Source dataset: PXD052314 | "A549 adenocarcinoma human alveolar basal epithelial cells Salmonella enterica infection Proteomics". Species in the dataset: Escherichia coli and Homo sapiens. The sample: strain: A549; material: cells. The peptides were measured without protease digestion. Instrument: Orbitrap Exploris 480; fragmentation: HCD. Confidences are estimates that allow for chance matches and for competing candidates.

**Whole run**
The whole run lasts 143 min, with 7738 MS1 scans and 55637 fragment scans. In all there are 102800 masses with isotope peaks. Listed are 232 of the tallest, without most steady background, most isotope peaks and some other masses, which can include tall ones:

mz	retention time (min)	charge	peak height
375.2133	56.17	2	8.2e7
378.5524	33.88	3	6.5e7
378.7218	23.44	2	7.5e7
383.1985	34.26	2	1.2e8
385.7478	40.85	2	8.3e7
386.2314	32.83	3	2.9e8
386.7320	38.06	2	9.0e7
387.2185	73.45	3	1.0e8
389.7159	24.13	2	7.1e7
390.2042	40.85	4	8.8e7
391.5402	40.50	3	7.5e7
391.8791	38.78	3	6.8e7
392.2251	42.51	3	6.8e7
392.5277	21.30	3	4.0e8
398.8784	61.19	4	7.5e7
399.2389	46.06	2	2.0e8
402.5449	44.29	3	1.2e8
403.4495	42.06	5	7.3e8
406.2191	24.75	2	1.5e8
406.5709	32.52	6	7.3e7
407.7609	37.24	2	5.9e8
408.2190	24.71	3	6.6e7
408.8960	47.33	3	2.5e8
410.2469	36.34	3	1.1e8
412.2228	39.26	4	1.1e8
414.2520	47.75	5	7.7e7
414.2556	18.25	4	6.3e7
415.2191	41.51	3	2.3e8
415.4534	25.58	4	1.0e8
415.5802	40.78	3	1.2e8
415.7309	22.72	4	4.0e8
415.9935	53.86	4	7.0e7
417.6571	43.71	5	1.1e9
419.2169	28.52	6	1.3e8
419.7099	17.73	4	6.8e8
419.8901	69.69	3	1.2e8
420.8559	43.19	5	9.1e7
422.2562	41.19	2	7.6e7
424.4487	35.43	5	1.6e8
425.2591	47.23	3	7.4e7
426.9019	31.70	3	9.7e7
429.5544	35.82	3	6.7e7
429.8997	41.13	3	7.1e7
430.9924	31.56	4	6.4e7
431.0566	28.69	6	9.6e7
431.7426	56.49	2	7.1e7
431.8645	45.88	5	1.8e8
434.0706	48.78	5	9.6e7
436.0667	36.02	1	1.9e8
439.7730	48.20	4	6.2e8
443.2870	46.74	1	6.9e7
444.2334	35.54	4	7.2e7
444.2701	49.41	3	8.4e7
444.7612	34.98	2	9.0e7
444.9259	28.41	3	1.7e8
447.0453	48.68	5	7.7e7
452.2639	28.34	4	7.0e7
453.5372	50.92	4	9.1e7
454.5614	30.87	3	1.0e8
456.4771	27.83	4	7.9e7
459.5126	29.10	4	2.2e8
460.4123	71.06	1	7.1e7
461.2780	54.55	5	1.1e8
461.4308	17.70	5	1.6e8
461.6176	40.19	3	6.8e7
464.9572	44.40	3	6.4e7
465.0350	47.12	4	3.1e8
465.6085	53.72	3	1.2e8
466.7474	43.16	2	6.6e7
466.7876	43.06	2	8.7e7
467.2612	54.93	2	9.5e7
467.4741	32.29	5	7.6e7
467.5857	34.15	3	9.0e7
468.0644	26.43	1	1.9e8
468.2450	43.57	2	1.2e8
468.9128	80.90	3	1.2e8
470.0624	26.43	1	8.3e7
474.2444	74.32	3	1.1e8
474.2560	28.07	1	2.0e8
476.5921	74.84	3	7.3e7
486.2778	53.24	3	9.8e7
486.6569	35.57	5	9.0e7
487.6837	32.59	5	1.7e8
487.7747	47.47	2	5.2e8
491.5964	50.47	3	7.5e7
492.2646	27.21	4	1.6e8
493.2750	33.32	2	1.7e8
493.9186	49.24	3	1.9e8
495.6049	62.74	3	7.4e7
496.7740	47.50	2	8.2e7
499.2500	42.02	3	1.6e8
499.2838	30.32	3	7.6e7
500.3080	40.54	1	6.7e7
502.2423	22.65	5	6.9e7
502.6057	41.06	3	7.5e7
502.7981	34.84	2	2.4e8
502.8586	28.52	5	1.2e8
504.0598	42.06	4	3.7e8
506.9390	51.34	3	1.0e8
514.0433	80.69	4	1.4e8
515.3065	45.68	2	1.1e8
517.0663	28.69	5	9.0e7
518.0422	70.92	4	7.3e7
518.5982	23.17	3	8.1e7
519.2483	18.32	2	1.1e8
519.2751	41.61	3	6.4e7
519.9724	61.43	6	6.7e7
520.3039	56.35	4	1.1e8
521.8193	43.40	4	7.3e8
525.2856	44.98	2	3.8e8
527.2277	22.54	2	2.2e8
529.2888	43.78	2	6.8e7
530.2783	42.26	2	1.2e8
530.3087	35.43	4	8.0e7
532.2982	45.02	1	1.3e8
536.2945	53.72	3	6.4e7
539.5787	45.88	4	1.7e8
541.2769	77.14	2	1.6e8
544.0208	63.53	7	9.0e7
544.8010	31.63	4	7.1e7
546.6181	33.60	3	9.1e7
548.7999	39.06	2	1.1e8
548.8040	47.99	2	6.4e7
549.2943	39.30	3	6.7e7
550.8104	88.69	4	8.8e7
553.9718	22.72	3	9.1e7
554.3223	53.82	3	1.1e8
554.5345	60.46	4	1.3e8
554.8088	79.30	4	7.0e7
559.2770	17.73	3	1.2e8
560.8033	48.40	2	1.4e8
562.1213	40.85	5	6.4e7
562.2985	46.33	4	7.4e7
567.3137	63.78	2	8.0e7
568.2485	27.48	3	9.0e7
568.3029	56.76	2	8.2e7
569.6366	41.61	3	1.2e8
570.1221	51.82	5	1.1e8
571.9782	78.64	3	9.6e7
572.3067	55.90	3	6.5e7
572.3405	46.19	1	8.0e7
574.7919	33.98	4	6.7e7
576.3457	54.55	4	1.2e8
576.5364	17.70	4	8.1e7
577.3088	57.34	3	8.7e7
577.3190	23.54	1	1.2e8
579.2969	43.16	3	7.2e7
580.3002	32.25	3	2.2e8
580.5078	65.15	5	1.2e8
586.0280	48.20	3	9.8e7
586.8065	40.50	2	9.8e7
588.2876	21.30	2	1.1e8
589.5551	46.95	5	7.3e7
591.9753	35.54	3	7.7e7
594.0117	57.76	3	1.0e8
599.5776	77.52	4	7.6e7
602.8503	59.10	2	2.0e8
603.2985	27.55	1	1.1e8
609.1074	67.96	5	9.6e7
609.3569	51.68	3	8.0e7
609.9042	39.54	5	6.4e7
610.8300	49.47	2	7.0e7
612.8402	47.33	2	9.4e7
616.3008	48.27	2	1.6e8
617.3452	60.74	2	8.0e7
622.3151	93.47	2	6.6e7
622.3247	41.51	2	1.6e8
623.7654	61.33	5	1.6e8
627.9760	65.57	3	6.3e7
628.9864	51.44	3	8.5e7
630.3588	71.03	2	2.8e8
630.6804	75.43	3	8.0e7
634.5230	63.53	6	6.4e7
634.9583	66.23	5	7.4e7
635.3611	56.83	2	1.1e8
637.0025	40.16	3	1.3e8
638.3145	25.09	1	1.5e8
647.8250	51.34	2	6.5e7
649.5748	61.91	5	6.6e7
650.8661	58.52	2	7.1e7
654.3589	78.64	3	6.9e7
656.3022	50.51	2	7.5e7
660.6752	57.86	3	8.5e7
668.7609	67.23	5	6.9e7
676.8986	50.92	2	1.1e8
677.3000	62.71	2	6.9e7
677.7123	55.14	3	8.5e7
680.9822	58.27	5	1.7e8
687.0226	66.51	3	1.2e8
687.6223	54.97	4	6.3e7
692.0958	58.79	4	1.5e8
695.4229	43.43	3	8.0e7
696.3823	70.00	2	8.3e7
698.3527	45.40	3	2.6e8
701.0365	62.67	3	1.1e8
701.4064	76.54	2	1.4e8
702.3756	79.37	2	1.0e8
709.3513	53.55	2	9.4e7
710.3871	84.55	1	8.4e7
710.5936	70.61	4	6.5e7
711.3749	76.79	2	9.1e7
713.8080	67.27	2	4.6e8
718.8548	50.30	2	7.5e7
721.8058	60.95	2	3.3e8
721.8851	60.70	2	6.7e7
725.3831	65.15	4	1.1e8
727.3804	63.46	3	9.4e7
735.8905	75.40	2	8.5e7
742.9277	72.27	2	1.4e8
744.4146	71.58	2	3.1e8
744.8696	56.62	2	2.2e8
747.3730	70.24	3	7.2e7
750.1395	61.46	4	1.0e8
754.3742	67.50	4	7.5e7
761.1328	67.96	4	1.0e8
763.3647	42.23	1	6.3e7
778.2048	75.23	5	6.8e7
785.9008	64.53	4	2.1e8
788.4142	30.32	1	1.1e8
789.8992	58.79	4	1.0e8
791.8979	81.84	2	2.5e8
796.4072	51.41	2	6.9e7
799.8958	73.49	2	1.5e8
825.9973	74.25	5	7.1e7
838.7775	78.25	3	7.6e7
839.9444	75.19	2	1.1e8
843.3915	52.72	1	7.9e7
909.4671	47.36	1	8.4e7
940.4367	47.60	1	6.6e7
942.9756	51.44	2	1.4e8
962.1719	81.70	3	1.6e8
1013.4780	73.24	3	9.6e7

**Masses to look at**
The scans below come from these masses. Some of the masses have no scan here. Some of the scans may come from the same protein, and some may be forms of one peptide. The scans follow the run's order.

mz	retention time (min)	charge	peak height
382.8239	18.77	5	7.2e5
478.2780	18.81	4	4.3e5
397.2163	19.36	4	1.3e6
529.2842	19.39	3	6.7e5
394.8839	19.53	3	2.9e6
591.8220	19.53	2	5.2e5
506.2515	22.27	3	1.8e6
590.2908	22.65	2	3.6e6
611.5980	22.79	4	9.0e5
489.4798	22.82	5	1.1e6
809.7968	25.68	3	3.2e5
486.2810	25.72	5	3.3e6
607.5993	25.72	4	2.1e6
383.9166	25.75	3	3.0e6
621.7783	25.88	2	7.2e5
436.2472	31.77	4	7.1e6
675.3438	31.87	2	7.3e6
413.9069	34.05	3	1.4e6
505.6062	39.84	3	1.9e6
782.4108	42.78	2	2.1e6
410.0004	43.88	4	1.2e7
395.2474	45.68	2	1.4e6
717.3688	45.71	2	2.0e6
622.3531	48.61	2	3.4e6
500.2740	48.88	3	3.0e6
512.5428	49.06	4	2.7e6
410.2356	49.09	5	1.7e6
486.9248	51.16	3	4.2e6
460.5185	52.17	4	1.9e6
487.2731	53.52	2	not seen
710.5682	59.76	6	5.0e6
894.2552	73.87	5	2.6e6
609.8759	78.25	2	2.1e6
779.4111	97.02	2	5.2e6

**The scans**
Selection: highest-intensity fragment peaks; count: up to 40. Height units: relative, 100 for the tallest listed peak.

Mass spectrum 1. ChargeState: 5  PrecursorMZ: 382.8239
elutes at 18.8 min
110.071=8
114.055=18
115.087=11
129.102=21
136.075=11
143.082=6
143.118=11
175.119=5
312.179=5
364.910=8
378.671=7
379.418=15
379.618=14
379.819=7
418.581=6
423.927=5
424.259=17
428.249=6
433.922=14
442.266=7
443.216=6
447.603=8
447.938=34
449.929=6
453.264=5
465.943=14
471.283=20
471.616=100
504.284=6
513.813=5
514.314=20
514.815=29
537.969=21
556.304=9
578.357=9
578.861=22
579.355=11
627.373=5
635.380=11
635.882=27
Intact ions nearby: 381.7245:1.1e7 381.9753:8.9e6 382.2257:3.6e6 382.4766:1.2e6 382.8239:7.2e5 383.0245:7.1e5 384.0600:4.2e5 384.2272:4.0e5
Fragment assignments:
  175.119 y1
  312.179 y2
  443.216 y3
  556.304 y4
  449.929 y10(3+)
  504.284 y11(3+)
  537.969 y12(3+)
  379.418 prec-17(5+)
  110.071 H immonium
  136.075 Y immonium
  379.618 prec-17(5+) isotope
  379.819 prec-17(5+) 2nd isotope
Peptide candidates:
1. KGLTYLREKHKIMHR	almost certain
From: Dual specificity mitogen-activated protein kinase kinase 1 (MAP2K1, Q02750)

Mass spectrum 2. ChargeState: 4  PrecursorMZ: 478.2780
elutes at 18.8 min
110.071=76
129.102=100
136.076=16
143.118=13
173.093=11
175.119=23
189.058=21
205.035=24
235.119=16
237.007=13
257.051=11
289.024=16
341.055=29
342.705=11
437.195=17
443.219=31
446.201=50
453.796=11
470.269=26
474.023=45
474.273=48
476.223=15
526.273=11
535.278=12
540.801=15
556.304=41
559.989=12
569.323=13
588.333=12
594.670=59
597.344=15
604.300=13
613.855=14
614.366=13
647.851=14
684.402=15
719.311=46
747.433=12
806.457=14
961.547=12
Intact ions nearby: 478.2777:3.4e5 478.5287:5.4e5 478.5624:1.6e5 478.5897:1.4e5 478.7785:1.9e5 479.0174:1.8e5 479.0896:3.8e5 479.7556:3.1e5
The same neutral mass as scan 1, in a different charge state and at about the same time. Shared peaks include that scan's y1, y3 and y4.
Fragment assignments:
  175.119 y1
  443.219 y3
  556.304 y4
  684.402 y5
  342.705 y5(2+)
  806.457 y12(2+)
  594.670 y14(3+)
  961.547 b8
  613.855 b10(2+)
  474.023 prec-17(4+)
  110.071 H immonium
  136.076 Y immonium
  474.273 prec-17(4+) isotope
Peptide candidates:
1. KGLTYLREKHKIMHR	almost certain
From: Dual specificity mitogen-activated protein kinase kinase 1 (MAP2K1, Q02750)

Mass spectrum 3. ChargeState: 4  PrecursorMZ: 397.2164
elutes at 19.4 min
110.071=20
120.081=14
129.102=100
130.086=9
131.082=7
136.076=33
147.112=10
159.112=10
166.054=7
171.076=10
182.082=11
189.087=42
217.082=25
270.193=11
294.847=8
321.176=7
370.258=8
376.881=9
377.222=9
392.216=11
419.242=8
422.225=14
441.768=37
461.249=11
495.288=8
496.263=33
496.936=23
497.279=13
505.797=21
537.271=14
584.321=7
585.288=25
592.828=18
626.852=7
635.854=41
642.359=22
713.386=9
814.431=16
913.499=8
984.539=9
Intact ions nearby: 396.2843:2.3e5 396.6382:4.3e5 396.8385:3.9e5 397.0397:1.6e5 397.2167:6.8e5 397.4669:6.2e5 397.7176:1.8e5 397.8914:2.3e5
Fragment assignments:
  147.112 y1
  321.176 y3
  422.225 y4
  585.288 y5
  713.386 y6
  814.431 y7
  913.499 y8
  984.539 y9
  635.854 y12(2+)
  496.263 y14(3+)
  129.102 y1-18
  130.086 y1-17
  626.852 y12-18(2+)
  159.112 a2
  136.076 Y immonium
Peptide candidates:
1. VSEGTKAVTKYTSSK	almost certain
From: Histone H2B type 3-B (H2BC26, Q8N257) (or a close relative)

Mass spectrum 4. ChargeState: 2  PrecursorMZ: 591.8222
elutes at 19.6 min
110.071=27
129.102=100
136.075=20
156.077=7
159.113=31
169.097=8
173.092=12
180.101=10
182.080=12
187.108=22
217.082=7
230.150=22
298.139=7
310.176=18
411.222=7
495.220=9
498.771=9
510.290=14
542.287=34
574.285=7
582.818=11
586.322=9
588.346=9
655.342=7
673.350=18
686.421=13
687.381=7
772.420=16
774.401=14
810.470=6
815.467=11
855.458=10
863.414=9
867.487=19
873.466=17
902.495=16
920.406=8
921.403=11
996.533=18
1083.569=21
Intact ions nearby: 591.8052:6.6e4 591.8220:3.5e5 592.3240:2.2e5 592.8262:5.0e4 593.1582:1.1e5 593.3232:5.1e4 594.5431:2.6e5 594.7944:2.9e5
Against scan 3, this peptide measures about 403.21 Da lighter. Shifted by that mass: that scan's y5 to 182.080 (y1 here), y6 to 310.176 (y2 here), y7 to 411.222 (y3 here), y8 to 510.290 (y4 here).
Fragment assignments:
  182.080 y1
  310.176 y2
  411.222 y3
  510.290 y4
  810.470 y7
  867.487 y8
  996.533 y9
  498.771 y9(2+)
  1083.569 y10
  542.287 y10(2+)
  187.108 b2
  673.350 b7
  772.420 b8
  873.466 b9
  169.097 b2-18
  298.139 b3-18
  655.342 b7-18
  855.458 b9-18
  159.113 a2
  582.818 prec-18(2+)
  217.082 internal SE
  230.150 internal TK
  136.075 Y immonium
Peptide candidates:
1. VSEGTKAVTKY	almost certain
From: Histone H2B type 3-B (H2BC26, Q8N257) (or a close relative)

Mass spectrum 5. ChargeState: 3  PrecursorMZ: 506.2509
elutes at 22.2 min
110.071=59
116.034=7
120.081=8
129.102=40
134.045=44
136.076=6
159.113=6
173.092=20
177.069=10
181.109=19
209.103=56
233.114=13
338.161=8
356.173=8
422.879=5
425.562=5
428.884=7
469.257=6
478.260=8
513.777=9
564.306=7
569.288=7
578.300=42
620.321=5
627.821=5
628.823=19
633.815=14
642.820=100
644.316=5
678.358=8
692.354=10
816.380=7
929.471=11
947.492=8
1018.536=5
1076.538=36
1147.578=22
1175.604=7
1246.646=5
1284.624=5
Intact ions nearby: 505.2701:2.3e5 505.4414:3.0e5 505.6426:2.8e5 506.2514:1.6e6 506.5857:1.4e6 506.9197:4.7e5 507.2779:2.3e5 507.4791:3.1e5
Fragment assignments:
  134.045 y1
  233.114 y2
  209.103 b2
  356.173 b3
  469.257 b4
  478.260 b8(2+)
  513.777 b9(2+)
  578.300 b10(2+)
  1284.624 b11
  642.820 b11(2+)
  692.354 b12(2+)
  116.034 y1-18
  338.161 b3-18
  633.815 b11-18(2+)
  181.109 a2
  110.071 H immonium
  120.081 F immonium
Peptide candidates:
1. HAFIKRSDAEEVD	almost certain
From: Dual specificity mitogen-activated protein kinase kinase 1 (MAP2K1, Q02750)

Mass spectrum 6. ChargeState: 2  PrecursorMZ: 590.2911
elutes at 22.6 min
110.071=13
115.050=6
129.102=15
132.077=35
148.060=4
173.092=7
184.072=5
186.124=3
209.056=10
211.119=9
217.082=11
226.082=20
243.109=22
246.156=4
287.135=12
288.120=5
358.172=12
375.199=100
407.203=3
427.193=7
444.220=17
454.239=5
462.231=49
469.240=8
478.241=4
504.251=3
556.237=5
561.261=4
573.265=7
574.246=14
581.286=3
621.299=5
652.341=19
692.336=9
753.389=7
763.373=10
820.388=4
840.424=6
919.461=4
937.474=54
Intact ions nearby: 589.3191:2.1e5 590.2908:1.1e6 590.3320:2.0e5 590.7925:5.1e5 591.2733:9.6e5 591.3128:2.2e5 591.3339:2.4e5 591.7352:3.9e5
Fragment assignments:
  454.239 y5
  652.341 y7
  753.389 y8
  840.424 y9
  937.474 y10
  469.240 y10(2+)
  243.109 b2
  427.193 b4
  919.461 y10-18
  226.082 b2-17
  581.286 prec-18(2+)
  407.203 internal PTHA
  478.241 internal PTHAA
  621.299 internal PSTPTH
  110.071 H immonium
Peptide candidates:
1. NQPSTPTHAAGV	highly likely
From: Dual specificity mitogen-activated protein kinase kinase 1 (MAP2K1, Q02750)

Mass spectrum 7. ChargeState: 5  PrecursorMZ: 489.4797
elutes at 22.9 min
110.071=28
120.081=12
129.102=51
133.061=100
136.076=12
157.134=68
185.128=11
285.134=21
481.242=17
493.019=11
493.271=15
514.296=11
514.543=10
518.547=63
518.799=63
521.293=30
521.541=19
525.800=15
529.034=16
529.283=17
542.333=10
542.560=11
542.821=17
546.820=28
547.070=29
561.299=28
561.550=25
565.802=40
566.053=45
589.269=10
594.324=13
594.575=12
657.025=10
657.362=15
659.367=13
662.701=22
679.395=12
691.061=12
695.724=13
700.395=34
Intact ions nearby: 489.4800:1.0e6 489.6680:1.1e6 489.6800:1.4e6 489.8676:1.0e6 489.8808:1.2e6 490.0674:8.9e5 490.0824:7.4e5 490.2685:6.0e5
Fragment assignments:
  133.061 y1
  659.367 y6
  662.701 b16(3+)
  700.395 b17(3+)
  110.071 H immonium
Peptide candidates:
1. LREKHKIM[Oxidation]HRDVKPSNILVN	about even
From: Dual specificity mitogen-activated protein kinase kinase 1 (MAP2K1, Q02750), if the peptide is right

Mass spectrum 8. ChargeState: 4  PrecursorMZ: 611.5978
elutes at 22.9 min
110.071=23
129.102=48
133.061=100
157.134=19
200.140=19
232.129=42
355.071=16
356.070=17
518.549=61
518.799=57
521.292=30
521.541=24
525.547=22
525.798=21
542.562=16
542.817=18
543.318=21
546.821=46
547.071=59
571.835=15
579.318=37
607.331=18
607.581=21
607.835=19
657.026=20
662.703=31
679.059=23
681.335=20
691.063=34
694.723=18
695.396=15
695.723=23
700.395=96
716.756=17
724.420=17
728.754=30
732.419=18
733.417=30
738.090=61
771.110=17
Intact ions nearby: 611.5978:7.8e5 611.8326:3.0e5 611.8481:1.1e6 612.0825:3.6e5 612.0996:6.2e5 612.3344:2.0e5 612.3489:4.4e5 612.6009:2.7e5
Fragment assignments:
  133.061 y1
  232.129 y2
  662.703 b16(3+)
  700.395 b17(3+)
  738.090 b18(3+)
  771.110 b19(3+)
  110.071 H immonium
Peptide candidates:
1. LREKHKIM[Oxidation]HRDVKPSNILVN	about even
From: Dual specificity mitogen-activated protein kinase kinase 1 (MAP2K1, Q02750), if the peptide is right

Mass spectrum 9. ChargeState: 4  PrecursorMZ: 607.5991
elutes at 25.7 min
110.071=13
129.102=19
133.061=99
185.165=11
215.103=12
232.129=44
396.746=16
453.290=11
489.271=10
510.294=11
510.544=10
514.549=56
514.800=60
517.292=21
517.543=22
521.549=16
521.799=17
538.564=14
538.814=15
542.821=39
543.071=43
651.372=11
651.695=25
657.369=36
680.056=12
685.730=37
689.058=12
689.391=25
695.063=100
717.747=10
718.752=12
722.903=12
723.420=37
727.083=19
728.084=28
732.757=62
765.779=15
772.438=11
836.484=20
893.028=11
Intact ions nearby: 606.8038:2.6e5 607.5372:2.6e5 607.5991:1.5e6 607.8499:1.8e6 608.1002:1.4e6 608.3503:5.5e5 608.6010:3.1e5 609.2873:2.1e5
Fragment assignments:
  133.061 y1
  232.129 y2
  396.746 b6(2+)
  453.290 b7(2+)
  722.903 b11(2+)
  772.438 b12(2+)
  836.484 b13(2+)
  657.369 b16(3+)
  695.063 b17(3+)
  732.757 b18(3+)
  765.779 b19(3+)
  215.103 y2-17
  110.071 H immonium
Peptide candidates:
1. LREKHKIMHRDVKPSNILVN	highly likely
From: Dual specificity mitogen-activated protein kinase kinase 1 (MAP2K1, Q02750)

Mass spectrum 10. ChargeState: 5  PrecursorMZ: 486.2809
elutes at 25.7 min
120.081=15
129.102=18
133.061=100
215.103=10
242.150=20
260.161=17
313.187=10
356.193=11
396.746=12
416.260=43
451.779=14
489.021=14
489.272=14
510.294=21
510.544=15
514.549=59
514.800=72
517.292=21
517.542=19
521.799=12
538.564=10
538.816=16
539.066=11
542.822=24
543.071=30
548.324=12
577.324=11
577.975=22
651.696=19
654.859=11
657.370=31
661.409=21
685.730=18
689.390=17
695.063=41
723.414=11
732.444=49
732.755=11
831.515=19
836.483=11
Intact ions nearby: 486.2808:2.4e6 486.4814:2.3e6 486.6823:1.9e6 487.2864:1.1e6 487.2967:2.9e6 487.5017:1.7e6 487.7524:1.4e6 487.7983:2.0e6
Same neutral mass as scan 9, in a different charge state and at about the same time. Recurring here: scan 9's b6(2+), b13(2+), b16(3+), b17(3+), b18(3+) and y1.
Fragment assignments:
  133.061 y1
  396.746 b6(2+)
  836.483 b13(2+)
  657.370 b16(3+)
  695.063 b17(3+)
  732.755 b18(3+)
  215.103 y2-17
  313.187 internal KPS
Peptide candidates:
1. LREKHKIMHRDVKPSNILVN	highly likely
From: Dual specificity mitogen-activated protein kinase kinase 1 (MAP2K1, Q02750)

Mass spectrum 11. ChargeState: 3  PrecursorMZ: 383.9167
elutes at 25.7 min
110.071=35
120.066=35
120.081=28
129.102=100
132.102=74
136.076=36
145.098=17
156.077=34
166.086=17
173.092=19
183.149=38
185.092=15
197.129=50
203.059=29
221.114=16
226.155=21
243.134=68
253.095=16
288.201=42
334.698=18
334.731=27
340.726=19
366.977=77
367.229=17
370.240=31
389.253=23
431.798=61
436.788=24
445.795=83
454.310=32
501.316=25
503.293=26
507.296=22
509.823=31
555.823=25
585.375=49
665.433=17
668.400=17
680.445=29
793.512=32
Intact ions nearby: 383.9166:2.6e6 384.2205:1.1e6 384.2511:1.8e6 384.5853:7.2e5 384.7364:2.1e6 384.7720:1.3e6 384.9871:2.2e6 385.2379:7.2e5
Fragment assignments:
  132.102 y1
  668.400 y6
  226.155 b2
  680.445 b6
  340.726 b6(2+)
  389.253 b7(2+)
  445.795 b8(2+)
  509.823 b9(2+)
  243.134 y2-17
  436.788 b8-18(2+)
  501.316 b9-17(2+)
Peptide candidates:
1. PKKKPTPIQL	highly likely
From: Dual specificity mitogen-activated protein kinase kinase 1 (MAP2K1, Q02750)

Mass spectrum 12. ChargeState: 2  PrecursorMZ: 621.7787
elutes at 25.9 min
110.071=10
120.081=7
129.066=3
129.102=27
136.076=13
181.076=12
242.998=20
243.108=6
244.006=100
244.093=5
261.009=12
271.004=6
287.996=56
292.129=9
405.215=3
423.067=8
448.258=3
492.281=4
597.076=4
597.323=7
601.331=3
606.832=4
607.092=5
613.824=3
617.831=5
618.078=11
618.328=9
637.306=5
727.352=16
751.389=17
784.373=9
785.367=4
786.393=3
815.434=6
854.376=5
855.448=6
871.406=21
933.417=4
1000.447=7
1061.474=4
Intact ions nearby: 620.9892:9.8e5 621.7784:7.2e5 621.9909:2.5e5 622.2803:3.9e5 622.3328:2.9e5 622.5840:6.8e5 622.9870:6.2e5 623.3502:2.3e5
Fragment assignments:
  637.306 y5
  784.373 y6
  871.406 y7
  1000.447 y8
  129.066 b2
  243.108 b3
  933.417 b9
  1061.474 b10
  292.129 y2-18
  854.376 y7-17
  120.081 F immonium
  136.076 Y immonium
Peptide candidates:
1. AGNESFRNGQY	almost certain
From: Mitochondrial import receptor subunit TOM34 (TOMM34, Q15785)

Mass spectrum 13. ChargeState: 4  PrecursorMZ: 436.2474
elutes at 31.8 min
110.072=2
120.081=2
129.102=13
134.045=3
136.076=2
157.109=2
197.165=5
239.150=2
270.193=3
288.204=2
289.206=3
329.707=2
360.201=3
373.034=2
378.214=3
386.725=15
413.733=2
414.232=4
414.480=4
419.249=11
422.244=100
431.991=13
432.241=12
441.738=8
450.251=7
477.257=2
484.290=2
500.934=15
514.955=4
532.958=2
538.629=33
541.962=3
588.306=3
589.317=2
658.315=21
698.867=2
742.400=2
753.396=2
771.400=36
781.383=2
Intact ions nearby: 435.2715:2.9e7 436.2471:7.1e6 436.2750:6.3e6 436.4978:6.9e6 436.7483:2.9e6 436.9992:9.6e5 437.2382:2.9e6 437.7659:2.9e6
Fragment assignments:
  360.201 y3
  588.306 y5
  422.244 y7(2+)
  500.934 y13(3+)
  538.629 y14(3+)
  450.251 b8(2+)
  413.733 y7-17(2+)
  698.867 y12-17(2+)
  441.738 b8-17(2+)
  431.991 prec-17(4+)
  270.193 internal RI
  484.290 internal IDVR
  432.241 prec-17(4+) isotope
Peptide candidates:
1. KLSGREIDVRIDRNA	about even
2. KISGREIDVRLDRNA	about even
Mass alone cannot separate the I and L versions.
From: Heterogeneous nuclear ribonucleoprotein M (HNRNPM, P52272) (or a close relative)

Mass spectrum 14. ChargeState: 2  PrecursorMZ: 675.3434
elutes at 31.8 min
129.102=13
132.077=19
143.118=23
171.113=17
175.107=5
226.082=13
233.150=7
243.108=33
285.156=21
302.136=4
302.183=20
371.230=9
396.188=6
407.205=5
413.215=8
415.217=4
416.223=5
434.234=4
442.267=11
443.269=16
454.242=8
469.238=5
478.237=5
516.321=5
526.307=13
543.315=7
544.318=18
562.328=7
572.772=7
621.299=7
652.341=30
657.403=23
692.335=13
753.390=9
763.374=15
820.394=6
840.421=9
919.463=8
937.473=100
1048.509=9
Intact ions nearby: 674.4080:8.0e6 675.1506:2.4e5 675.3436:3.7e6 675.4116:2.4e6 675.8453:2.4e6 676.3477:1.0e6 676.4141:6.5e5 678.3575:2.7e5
Compared with scan 6, the neutral mass is about 170.10 Da heavier. The peaks in common include that scan's y5, y7, y8, y9, y10 and y10(2+). Moved by the same mass: that scan's b2 to 413.215 (b4 here).
Fragment assignments:
  175.107 y2
  454.242 y5
  652.341 y7
  753.390 y8
  840.421 y9
  937.473 y10
  469.238 y10(2+)
  171.113 b2
  285.156 b3
  413.215 b4
  919.463 y10-18
  1048.509 y11-17
  396.188 b4-17
  143.118 a2
  243.108 internal NQ
  407.205 internal PTHA
  621.299 internal PSTPTH
Peptide candidates:
1. GLNQPSTPTHAAGV	almost certain
From: Dual specificity mitogen-activated protein kinase kinase 1 (MAP2K1, Q02750)

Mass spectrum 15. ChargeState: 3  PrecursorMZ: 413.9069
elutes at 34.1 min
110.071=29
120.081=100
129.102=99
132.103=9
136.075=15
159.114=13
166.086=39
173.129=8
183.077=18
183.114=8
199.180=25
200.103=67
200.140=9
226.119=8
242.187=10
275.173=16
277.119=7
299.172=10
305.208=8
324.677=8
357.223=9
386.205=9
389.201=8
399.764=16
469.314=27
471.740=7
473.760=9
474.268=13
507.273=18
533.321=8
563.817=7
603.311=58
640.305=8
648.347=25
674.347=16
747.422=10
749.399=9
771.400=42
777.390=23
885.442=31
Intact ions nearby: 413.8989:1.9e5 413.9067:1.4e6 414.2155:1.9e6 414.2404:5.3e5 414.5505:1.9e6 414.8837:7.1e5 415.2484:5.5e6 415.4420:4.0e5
Fragment assignments:
  132.103 y1
  474.268 y4
  603.311 y5
  674.347 y6
  771.400 y7
  386.205 y7(2+)
  885.442 y8
  507.273 y9(2+)
  563.817 y10(2+)
  469.314 b4
  275.173 b5-17(2+)
  199.180 a2
  640.305 internal PAERAD
Peptide candidates:
1. LIKNPAERADL	almost certain
From: Dual specificity mitogen-activated protein kinase kinase 1 (MAP2K1, Q02750) (or a close relative)

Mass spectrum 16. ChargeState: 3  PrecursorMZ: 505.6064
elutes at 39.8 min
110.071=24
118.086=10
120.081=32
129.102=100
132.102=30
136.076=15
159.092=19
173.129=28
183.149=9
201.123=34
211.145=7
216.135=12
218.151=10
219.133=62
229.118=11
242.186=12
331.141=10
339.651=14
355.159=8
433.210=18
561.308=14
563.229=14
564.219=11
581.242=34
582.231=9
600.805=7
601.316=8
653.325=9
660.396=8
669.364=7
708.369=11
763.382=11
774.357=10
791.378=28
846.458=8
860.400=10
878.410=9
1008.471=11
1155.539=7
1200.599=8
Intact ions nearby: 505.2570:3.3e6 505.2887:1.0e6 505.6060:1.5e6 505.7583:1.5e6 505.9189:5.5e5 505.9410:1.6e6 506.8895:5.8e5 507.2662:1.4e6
Fragment assignments:
  118.086 y1
  433.210 y4
  561.308 y5
  846.458 y7
  1200.599 y10
  600.805 y10(2+)
  708.369 y12(2+)
  669.364 b6
  159.092 W immonium
Peptide candidates:
1. VSKPEQWVKPM[Oxidation]AV	highly likely
From: Ribulose-phosphate 3-epimerase (RPE, Q96AT9) (or a close relative)

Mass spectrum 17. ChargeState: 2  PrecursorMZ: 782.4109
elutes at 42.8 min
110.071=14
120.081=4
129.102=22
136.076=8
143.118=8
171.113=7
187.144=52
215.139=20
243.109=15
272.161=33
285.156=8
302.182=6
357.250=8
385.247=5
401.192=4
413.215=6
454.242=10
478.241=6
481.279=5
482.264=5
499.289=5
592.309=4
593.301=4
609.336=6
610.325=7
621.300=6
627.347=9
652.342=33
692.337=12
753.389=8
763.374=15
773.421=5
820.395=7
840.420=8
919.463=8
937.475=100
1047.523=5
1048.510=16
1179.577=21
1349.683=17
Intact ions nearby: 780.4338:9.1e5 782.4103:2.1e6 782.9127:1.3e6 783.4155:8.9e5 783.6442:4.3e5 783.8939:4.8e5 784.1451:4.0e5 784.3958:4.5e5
Compared with scan 14, this peptide measures about 214.13 Da heavier. Recurring here: scan 14's y5, y7, y8, y9 and y10. Shifted by that mass: scan 14's b2 to 385.247 (b4 here), b3 to 499.289 (b5 here), b4 to 627.347 (b6 here).
Fragment assignments:
  454.242 y5
  652.342 y7
  753.389 y8
  840.420 y9
  937.475 y10
  1179.577 y12
  1349.683 y14
  215.139 b2
  272.161 b3
  385.247 b4
  499.289 b5
  627.347 b6
  919.463 y10-18
  1047.523 y11-18
  1048.510 y11-17
  481.279 b5-18
  482.264 b5-17
  609.336 b6-18
  610.325 b6-17
  187.144 a2
  357.250 a4
  143.118 internal IG-28
  171.113 internal IG
  243.109 internal NQ
  285.156 internal GLN
  413.215 internal GLNQ
  478.241 internal PTHAA
  621.300 internal PSTPTH
  110.071 H immonium
Peptide candidates:
1. TIGLNQPSTPTHAAGV	almost certain
From: Dual specificity mitogen-activated protein kinase kinase 1 (MAP2K1, Q02750)

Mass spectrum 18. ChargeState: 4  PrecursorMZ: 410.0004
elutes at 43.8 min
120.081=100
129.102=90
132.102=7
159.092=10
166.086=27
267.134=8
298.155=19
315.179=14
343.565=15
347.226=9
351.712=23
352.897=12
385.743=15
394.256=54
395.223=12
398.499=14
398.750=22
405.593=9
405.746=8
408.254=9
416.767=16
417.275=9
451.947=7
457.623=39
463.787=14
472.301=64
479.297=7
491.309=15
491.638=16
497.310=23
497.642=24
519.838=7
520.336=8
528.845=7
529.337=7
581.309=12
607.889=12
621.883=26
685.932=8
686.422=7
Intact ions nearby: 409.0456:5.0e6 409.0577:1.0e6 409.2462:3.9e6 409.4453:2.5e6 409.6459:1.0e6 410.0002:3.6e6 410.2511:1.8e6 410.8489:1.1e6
Fragment assignments:
  166.086 y1
  267.134 y2
  581.309 y4
  351.712 b5(2+)
  408.254 b6(2+)
  472.301 b7(2+)
  528.845 b8(2+)
  352.897 b8(3+)
  621.883 b9(2+)
  685.932 b10(2+)
  457.623 b10(3+)
  491.309 b11(3+)
  463.787 b7-17(2+)
  519.838 b8-18(2+)
  405.746 prec-17(4+)
  315.179 internal WK
  120.081 F immonium
  159.092 W immonium
  520.336 b8-18(2+) isotope
Peptide candidates:
1. KRRFNIKLWKTF	almost certain
From: Serine/threonine-protein phosphatase PP1-beta catalytic subunit (PPP1CB, P62140)

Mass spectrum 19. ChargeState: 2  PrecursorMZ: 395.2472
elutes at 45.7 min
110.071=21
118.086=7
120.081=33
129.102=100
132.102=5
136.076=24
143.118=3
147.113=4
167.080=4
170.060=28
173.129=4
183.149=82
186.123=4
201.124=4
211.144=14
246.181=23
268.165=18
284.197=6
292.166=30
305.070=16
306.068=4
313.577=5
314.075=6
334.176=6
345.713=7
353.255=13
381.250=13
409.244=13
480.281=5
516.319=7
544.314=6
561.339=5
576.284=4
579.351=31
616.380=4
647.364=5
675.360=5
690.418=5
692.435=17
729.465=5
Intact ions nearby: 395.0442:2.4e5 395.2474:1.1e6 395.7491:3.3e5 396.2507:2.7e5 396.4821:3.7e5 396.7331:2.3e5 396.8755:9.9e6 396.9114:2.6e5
Fragment assignments:
  118.086 y1
  246.181 y2
  409.244 y3
  579.351 y5
  692.435 y6
  211.144 b2
  268.165 b3
  381.250 b4
  544.314 b5
  183.149 a2
  353.255 a4
  516.319 a5
  284.197 internal IGI
  292.166 internal YK
  334.176 internal GIY
  136.076 Y immonium
Peptide candidates:
1. PIGIYKV	highly likely

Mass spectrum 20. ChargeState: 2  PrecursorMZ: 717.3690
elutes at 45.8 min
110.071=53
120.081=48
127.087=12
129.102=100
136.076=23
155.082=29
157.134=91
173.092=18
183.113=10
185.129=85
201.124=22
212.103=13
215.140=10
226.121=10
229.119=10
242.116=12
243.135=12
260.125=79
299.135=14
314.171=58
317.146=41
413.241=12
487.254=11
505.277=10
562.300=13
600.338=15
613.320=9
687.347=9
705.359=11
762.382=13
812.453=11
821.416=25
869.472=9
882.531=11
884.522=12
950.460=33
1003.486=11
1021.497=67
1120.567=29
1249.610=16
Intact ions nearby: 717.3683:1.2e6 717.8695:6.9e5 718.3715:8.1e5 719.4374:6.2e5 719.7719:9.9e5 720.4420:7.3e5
Fragment assignments:
  260.125 y3
  317.146 y4
  821.416 y9
  950.460 y10
  1021.497 y11
  1120.567 y12
  1249.610 y13
  185.129 b2
  314.171 b3
  413.241 b4
  613.320 b6
  812.453 b8
  869.472 b9
  242.116 y3-18
  299.135 y4-18
  1003.486 y11-18
  157.134 a2
  127.087 internal GP-28
  155.082 internal GP
  201.124 internal EV-28
  212.103 internal GPG
  215.140 internal LE-28
  229.119 internal EV
  243.135 internal LE
  120.081 F immonium
Peptide candidates:
1. ALEVAEKAGTFGPGS	almost certain
From: Trafficking protein particle complex subunit 4 (TRAPPC4, Q9Y296)

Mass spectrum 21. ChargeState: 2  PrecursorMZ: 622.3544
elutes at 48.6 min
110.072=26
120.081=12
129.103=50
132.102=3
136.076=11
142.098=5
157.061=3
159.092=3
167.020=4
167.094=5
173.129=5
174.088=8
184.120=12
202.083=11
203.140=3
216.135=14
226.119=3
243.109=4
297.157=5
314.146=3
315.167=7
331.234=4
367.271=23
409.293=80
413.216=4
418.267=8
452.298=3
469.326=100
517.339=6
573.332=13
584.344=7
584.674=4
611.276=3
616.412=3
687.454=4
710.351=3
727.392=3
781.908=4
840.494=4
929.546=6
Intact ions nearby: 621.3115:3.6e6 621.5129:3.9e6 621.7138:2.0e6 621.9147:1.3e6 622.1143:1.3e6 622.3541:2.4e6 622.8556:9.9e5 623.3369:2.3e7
Fragment assignments:
  203.140 y2
  331.234 y3
  418.267 y4
  517.339 y5
  616.412 y6
  929.546 y9
  202.083 b2
  315.167 b3
  297.157 b3-18
  611.276 b6-17
  710.351 b7-17
  174.088 a2
Peptide candidates:
1. NSLNQAVVSKLA	highly likely
From: COP9 signalosome complex subunit 2 (COPS2, P61201)

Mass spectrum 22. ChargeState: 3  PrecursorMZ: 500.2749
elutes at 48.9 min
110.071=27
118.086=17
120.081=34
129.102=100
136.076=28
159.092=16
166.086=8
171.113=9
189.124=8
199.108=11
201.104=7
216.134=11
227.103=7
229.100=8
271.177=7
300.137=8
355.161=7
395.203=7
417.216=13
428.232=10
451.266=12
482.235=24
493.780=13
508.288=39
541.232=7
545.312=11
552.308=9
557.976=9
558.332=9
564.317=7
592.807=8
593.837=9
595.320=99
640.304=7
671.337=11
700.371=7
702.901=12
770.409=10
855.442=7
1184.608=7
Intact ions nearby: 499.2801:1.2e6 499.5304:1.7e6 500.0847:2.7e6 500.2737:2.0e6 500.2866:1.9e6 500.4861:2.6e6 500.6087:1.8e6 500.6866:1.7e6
Compared with scan 16, the neutral mass is about 15.99 Da lighter. Recurring here: scan 16's y1. Moved by the same mass, divided by the ion's charge: scan 16's y4 to 417.216, y5 to 545.312, y10 to 1184.608, y10(2+) to 592.807, y12(2+) to 700.371.
Fragment assignments:
  118.086 y1
  189.124 y2
  417.216 y4
  545.312 y5
  1184.608 y10
  592.807 y10(2+)
  700.371 y12(2+)
  855.442 b7
  171.113 y2-18
  159.092 W immonium
Peptide candidates:
1. VSKPEQWVKPMAV	highly likely
From: Ribulose-phosphate 3-epimerase (RPE, Q96AT9) (or a close relative)

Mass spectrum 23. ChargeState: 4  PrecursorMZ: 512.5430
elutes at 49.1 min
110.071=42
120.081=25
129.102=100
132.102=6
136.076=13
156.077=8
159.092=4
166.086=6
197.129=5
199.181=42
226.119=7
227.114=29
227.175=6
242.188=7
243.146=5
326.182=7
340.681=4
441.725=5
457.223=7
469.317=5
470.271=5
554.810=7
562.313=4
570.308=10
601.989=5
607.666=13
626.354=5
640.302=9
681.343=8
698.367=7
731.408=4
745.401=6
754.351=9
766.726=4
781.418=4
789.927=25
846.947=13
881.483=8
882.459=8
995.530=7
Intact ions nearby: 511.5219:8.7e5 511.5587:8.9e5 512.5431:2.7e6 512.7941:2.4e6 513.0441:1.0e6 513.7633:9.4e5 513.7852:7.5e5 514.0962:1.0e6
Fragment assignments:
  227.114 y2
  326.182 y3
  457.223 y4
  570.308 y5
  698.367 y6
  789.927 y14(2+)
  846.947 y15(2+)
  607.666 y16(3+)
  227.175 b2
  469.317 b4
  554.810 b10(2+)
  681.343 y6-17
  781.418 y14-17(2+)
  199.181 a2
  242.188 internal IK
  243.146 internal KN
  640.302 internal PAERAD
  110.071 H immonium
Peptide candidates:
1. LIKNPAERADLKQLMVHA	almost certain
From: Dual specificity mitogen-activated protein kinase kinase 1 (MAP2K1, Q02750)

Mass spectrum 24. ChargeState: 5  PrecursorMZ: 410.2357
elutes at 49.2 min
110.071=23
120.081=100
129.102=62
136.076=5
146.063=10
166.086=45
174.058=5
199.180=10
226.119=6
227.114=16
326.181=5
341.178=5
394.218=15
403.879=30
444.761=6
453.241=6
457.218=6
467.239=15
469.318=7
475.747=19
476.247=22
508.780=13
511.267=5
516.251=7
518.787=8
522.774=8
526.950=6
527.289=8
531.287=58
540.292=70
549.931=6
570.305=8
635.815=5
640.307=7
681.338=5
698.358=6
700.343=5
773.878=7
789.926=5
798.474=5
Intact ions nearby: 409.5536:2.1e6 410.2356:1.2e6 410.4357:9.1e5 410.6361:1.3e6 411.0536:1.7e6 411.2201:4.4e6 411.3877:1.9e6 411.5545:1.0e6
Same neutral mass as scan 23, in a different charge state and at about the same time. Recurring here: that scan's b4, y2, y3, y4, y5, y6 and y14(2+).
Fragment assignments:
  227.114 y2
  326.181 y3
  457.218 y4
  570.305 y5
  698.358 y6
  789.926 y14(2+)
  526.950 y14(3+)
  469.318 b4
  681.338 y6-17
  341.178 y6-17(2+)
  518.787 y9-18(2+)
  199.180 a2
  110.071 H immonium
  527.289 y14(3+) isotope
Peptide candidates:
1. LIKNPAERADLKQLMVHA	highly likely
From: Dual specificity mitogen-activated protein kinase kinase 1 (MAP2K1, Q02750)

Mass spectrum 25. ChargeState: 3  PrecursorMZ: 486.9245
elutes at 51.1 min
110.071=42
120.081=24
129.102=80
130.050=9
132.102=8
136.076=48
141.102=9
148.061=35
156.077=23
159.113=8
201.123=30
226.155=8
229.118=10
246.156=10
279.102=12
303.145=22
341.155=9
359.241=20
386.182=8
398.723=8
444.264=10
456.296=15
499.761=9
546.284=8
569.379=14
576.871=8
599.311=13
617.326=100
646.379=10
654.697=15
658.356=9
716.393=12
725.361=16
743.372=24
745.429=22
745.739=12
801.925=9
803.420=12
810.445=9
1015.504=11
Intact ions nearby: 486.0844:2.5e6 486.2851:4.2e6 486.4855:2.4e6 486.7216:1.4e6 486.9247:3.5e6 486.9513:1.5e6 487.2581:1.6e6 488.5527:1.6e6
Fragment assignments:
  246.156 y2
  359.241 y3
  617.326 y5
  716.393 y6
  803.420 y7
  1015.504 y9
  444.264 b4
  743.372 b7
  599.311 y5-18
  725.361 b7-18
  141.102 a2
  120.081 F immonium
Peptide candidates:
1. APKFPDSVEELRA	almost certain
From: Mitochondrial import receptor subunit TOM34 (TOMM34, Q15785)

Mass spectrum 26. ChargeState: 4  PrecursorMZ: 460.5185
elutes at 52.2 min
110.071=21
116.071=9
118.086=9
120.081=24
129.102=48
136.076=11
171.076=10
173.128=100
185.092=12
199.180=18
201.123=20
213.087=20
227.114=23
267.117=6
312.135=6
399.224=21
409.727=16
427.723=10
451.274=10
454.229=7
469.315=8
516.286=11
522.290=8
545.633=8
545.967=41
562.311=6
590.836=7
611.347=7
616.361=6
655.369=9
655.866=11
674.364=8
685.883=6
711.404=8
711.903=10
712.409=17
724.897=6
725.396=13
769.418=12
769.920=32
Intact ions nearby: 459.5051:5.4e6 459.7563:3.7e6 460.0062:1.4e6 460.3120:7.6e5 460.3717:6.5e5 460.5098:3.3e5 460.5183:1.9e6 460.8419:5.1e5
Compared with scan 24, this peptide measures about 208.10 Da lighter. Shared peaks include that scan's b4. Shifted by that mass, divided by the ion's charge: scan 24's y3 to 118.086 (y1 here), y14(2+) to 685.883 (y12(2+) here).
Fragment assignments:
  118.086 y1
  685.883 y12(2+)
  469.315 b4
  611.347 b11(2+)
  199.180 a2
Peptide candidates:
1. LIKNPAERADLKQLMV	about even
From: Dual specificity mitogen-activated protein kinase kinase 1 (MAP2K1, Q02750), if the peptide is right

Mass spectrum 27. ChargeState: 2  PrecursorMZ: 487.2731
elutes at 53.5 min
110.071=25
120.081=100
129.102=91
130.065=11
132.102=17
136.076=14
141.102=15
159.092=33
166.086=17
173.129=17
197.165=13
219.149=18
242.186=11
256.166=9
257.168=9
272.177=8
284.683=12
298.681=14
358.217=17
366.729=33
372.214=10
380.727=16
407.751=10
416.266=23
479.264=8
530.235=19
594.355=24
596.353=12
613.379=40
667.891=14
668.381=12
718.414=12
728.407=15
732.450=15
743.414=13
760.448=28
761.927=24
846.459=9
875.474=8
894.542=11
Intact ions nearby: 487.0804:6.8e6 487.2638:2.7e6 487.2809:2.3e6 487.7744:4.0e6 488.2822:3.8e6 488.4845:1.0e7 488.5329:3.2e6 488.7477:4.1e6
Fragment assignments: none made
Peptide candidates: unidentified

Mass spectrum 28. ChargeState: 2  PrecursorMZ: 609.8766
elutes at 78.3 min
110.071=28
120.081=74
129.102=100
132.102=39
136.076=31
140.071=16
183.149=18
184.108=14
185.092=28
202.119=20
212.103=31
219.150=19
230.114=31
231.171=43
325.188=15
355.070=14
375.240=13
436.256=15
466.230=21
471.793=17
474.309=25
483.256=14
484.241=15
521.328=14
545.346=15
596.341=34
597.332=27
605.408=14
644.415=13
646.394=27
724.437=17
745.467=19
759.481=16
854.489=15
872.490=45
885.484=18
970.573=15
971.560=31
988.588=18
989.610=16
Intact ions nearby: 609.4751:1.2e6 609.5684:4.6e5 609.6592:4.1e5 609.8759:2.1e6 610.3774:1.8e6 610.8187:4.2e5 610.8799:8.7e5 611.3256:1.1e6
Fragment assignments:
  132.102 y1
  231.171 y2
  605.408 y5
  230.114 b2
  988.588 b9
  212.103 b2-18
  325.188 b3-18
  483.256 b5-18
  484.241 b5-17
  596.341 b6-18
  597.332 b6-17
  724.437 b7-18
  872.490 b8-17
  436.256 b8-18(2+)
  970.573 b9-18
  971.560 b9-17
  202.119 a2
  375.240 internal KFV
  474.309 internal KFVV
  120.081 F immonium
Peptide candidates:
1. QTLTGIKFVVL	highly likely
From: Trafficking protein particle complex subunit 4 (TRAPPC4, Q9Y296)

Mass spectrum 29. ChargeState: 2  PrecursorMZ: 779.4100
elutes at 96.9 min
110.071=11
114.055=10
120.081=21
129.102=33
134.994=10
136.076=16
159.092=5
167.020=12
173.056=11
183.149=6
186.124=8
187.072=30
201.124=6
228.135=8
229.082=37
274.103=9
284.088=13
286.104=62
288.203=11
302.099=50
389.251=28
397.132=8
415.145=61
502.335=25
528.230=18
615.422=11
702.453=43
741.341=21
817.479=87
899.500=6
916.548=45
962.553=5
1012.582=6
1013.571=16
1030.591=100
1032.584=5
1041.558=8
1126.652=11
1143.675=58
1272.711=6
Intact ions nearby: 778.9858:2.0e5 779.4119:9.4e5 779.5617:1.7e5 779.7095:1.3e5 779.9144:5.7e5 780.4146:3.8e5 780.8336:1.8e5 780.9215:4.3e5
Fragment assignments:
  288.203 y2
  389.251 y3
  502.335 y4
  615.422 y5
  702.453 y6
  817.479 y7
  916.548 y8
  1030.591 y9
  1143.675 y10
  1272.711 y11
  114.055 b1
  229.082 b2
  286.104 b3
  415.145 b4
  528.230 b5
  741.341 b7
  1012.582 y9-18
  1013.571 y9-17
  1126.652 y10-17
  397.132 b4-18
  173.056 internal DG
  187.072 internal GE
  201.124 internal SL
  228.135 internal LN
  284.088 internal DGE-18
  302.099 internal DGE
Peptide candidates:
1. [Acetyl]-ADGELNVDSLITRL	almost certain
From: Serine/threonine-protein phosphatase PP1-beta catalytic subunit (PPP1CB, P62140)

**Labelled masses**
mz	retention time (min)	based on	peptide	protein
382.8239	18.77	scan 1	KGLTYLREKHKIMHR	MAP2K1
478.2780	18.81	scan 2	KGLTYLREKHKIMHR	MAP2K1
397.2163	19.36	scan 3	VSEGTKAVTKYTSSK	H2BC26 (or a close relative)
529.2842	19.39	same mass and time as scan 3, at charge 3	VSEGTKAVTKYTSSK	H2BC26 (or a close relative)
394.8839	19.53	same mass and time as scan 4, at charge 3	VSEGTKAVTKY	H2BC26 (or a close relative)
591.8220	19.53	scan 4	VSEGTKAVTKY	H2BC26 (or a close relative)
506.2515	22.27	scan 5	HAFIKRSDAEEVD	MAP2K1
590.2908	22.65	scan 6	NQPSTPTHAAGV	MAP2K1
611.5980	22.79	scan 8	LREKHKIM[Oxidation]HRDVKPSNILVN (uncertain)	MAP2K1, if the peptide is right
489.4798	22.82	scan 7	LREKHKIM[Oxidation]HRDVKPSNILVN (uncertain)	MAP2K1, if the peptide is right
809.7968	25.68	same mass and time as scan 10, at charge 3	LREKHKIMHRDVKPSNILVN	MAP2K1
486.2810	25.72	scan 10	LREKHKIMHRDVKPSNILVN	MAP2K1
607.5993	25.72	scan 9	LREKHKIMHRDVKPSNILVN	MAP2K1
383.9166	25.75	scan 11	PKKKPTPIQL	MAP2K1
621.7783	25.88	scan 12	AGNESFRNGQY	TOMM34
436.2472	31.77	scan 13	KLSGREIDVRIDRNA (I or L uncertain)	HNRNPM (or a close relative)
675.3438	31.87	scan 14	GLNQPSTPTHAAGV	MAP2K1
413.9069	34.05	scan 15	LIKNPAERADL	MAP2K1 (or a close relative)
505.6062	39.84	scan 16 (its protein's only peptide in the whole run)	VSKPEQWVKPM[Oxidation]AV	RPE (or a close relative) (rests on one peptide)
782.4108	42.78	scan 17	TIGLNQPSTPTHAAGV	MAP2K1
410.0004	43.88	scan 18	KRRFNIKLWKTF	PPP1CB
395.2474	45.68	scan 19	PIGIYKV	-
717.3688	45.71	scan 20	ALEVAEKAGTFGPGS	TRAPPC4
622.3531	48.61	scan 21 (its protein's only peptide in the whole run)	NSLNQAVVSKLA	COPS2 (rests on one peptide)
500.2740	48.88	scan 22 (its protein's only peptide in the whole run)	VSKPEQWVKPMAV	RPE (or a close relative) (rests on one peptide)
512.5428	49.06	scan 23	LIKNPAERADLKQLMVHA	MAP2K1
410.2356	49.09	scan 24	LIKNPAERADLKQLMVHA	MAP2K1
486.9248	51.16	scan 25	APKFPDSVEELRA	TOMM34
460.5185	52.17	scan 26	LIKNPAERADLKQLMV (uncertain)	MAP2K1, if the peptide is right
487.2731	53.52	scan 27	unknown	-
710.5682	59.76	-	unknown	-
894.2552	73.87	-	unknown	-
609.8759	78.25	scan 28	QTLTGIKFVVL	TRAPPC4
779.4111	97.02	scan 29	[Acetyl]-ADGELNVDSLITRL	PPP1CB

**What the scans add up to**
- Scans 1, 2, 5, 6, 9, 10, 11, 14, 15, 17, 23 and 24: 9 peptides of Dual specificity mitogen-activated protein kinase kinase 1 (MAP2K1, Q02750). These scans cover residues 2-11, 175-199, 342-370 and 378-393 of its 393 residues. 1 of the peptides could also come from a close relative. Scans 7, 8 and 26 may belong here too.
- Scans 3 and 4: 2 peptides of Histone H2B type 3-B (H2BC26, Q8N257). These scans cover residues 112-126 of its 126 residues. Each could also come from a close relative.
- Scans 12 and 25: 2 peptides of Mitochondrial import receptor subunit TOM34 (TOMM34, Q15785). These scans cover residues 2-25 of its 309 residues.
- Scans 18 and 29: 2 peptides of Serine/threonine-protein phosphatase PP1-beta catalytic subunit (PPP1CB, P62140). These scans cover residues 2-15 and 140-151 of its 327 residues.
- Scans 20 and 28: 2 peptides of Trafficking protein particle complex subunit 4 (TRAPPC4, Q9Y296). These scans cover residues 148-158 and 205-219 of its 219 residues.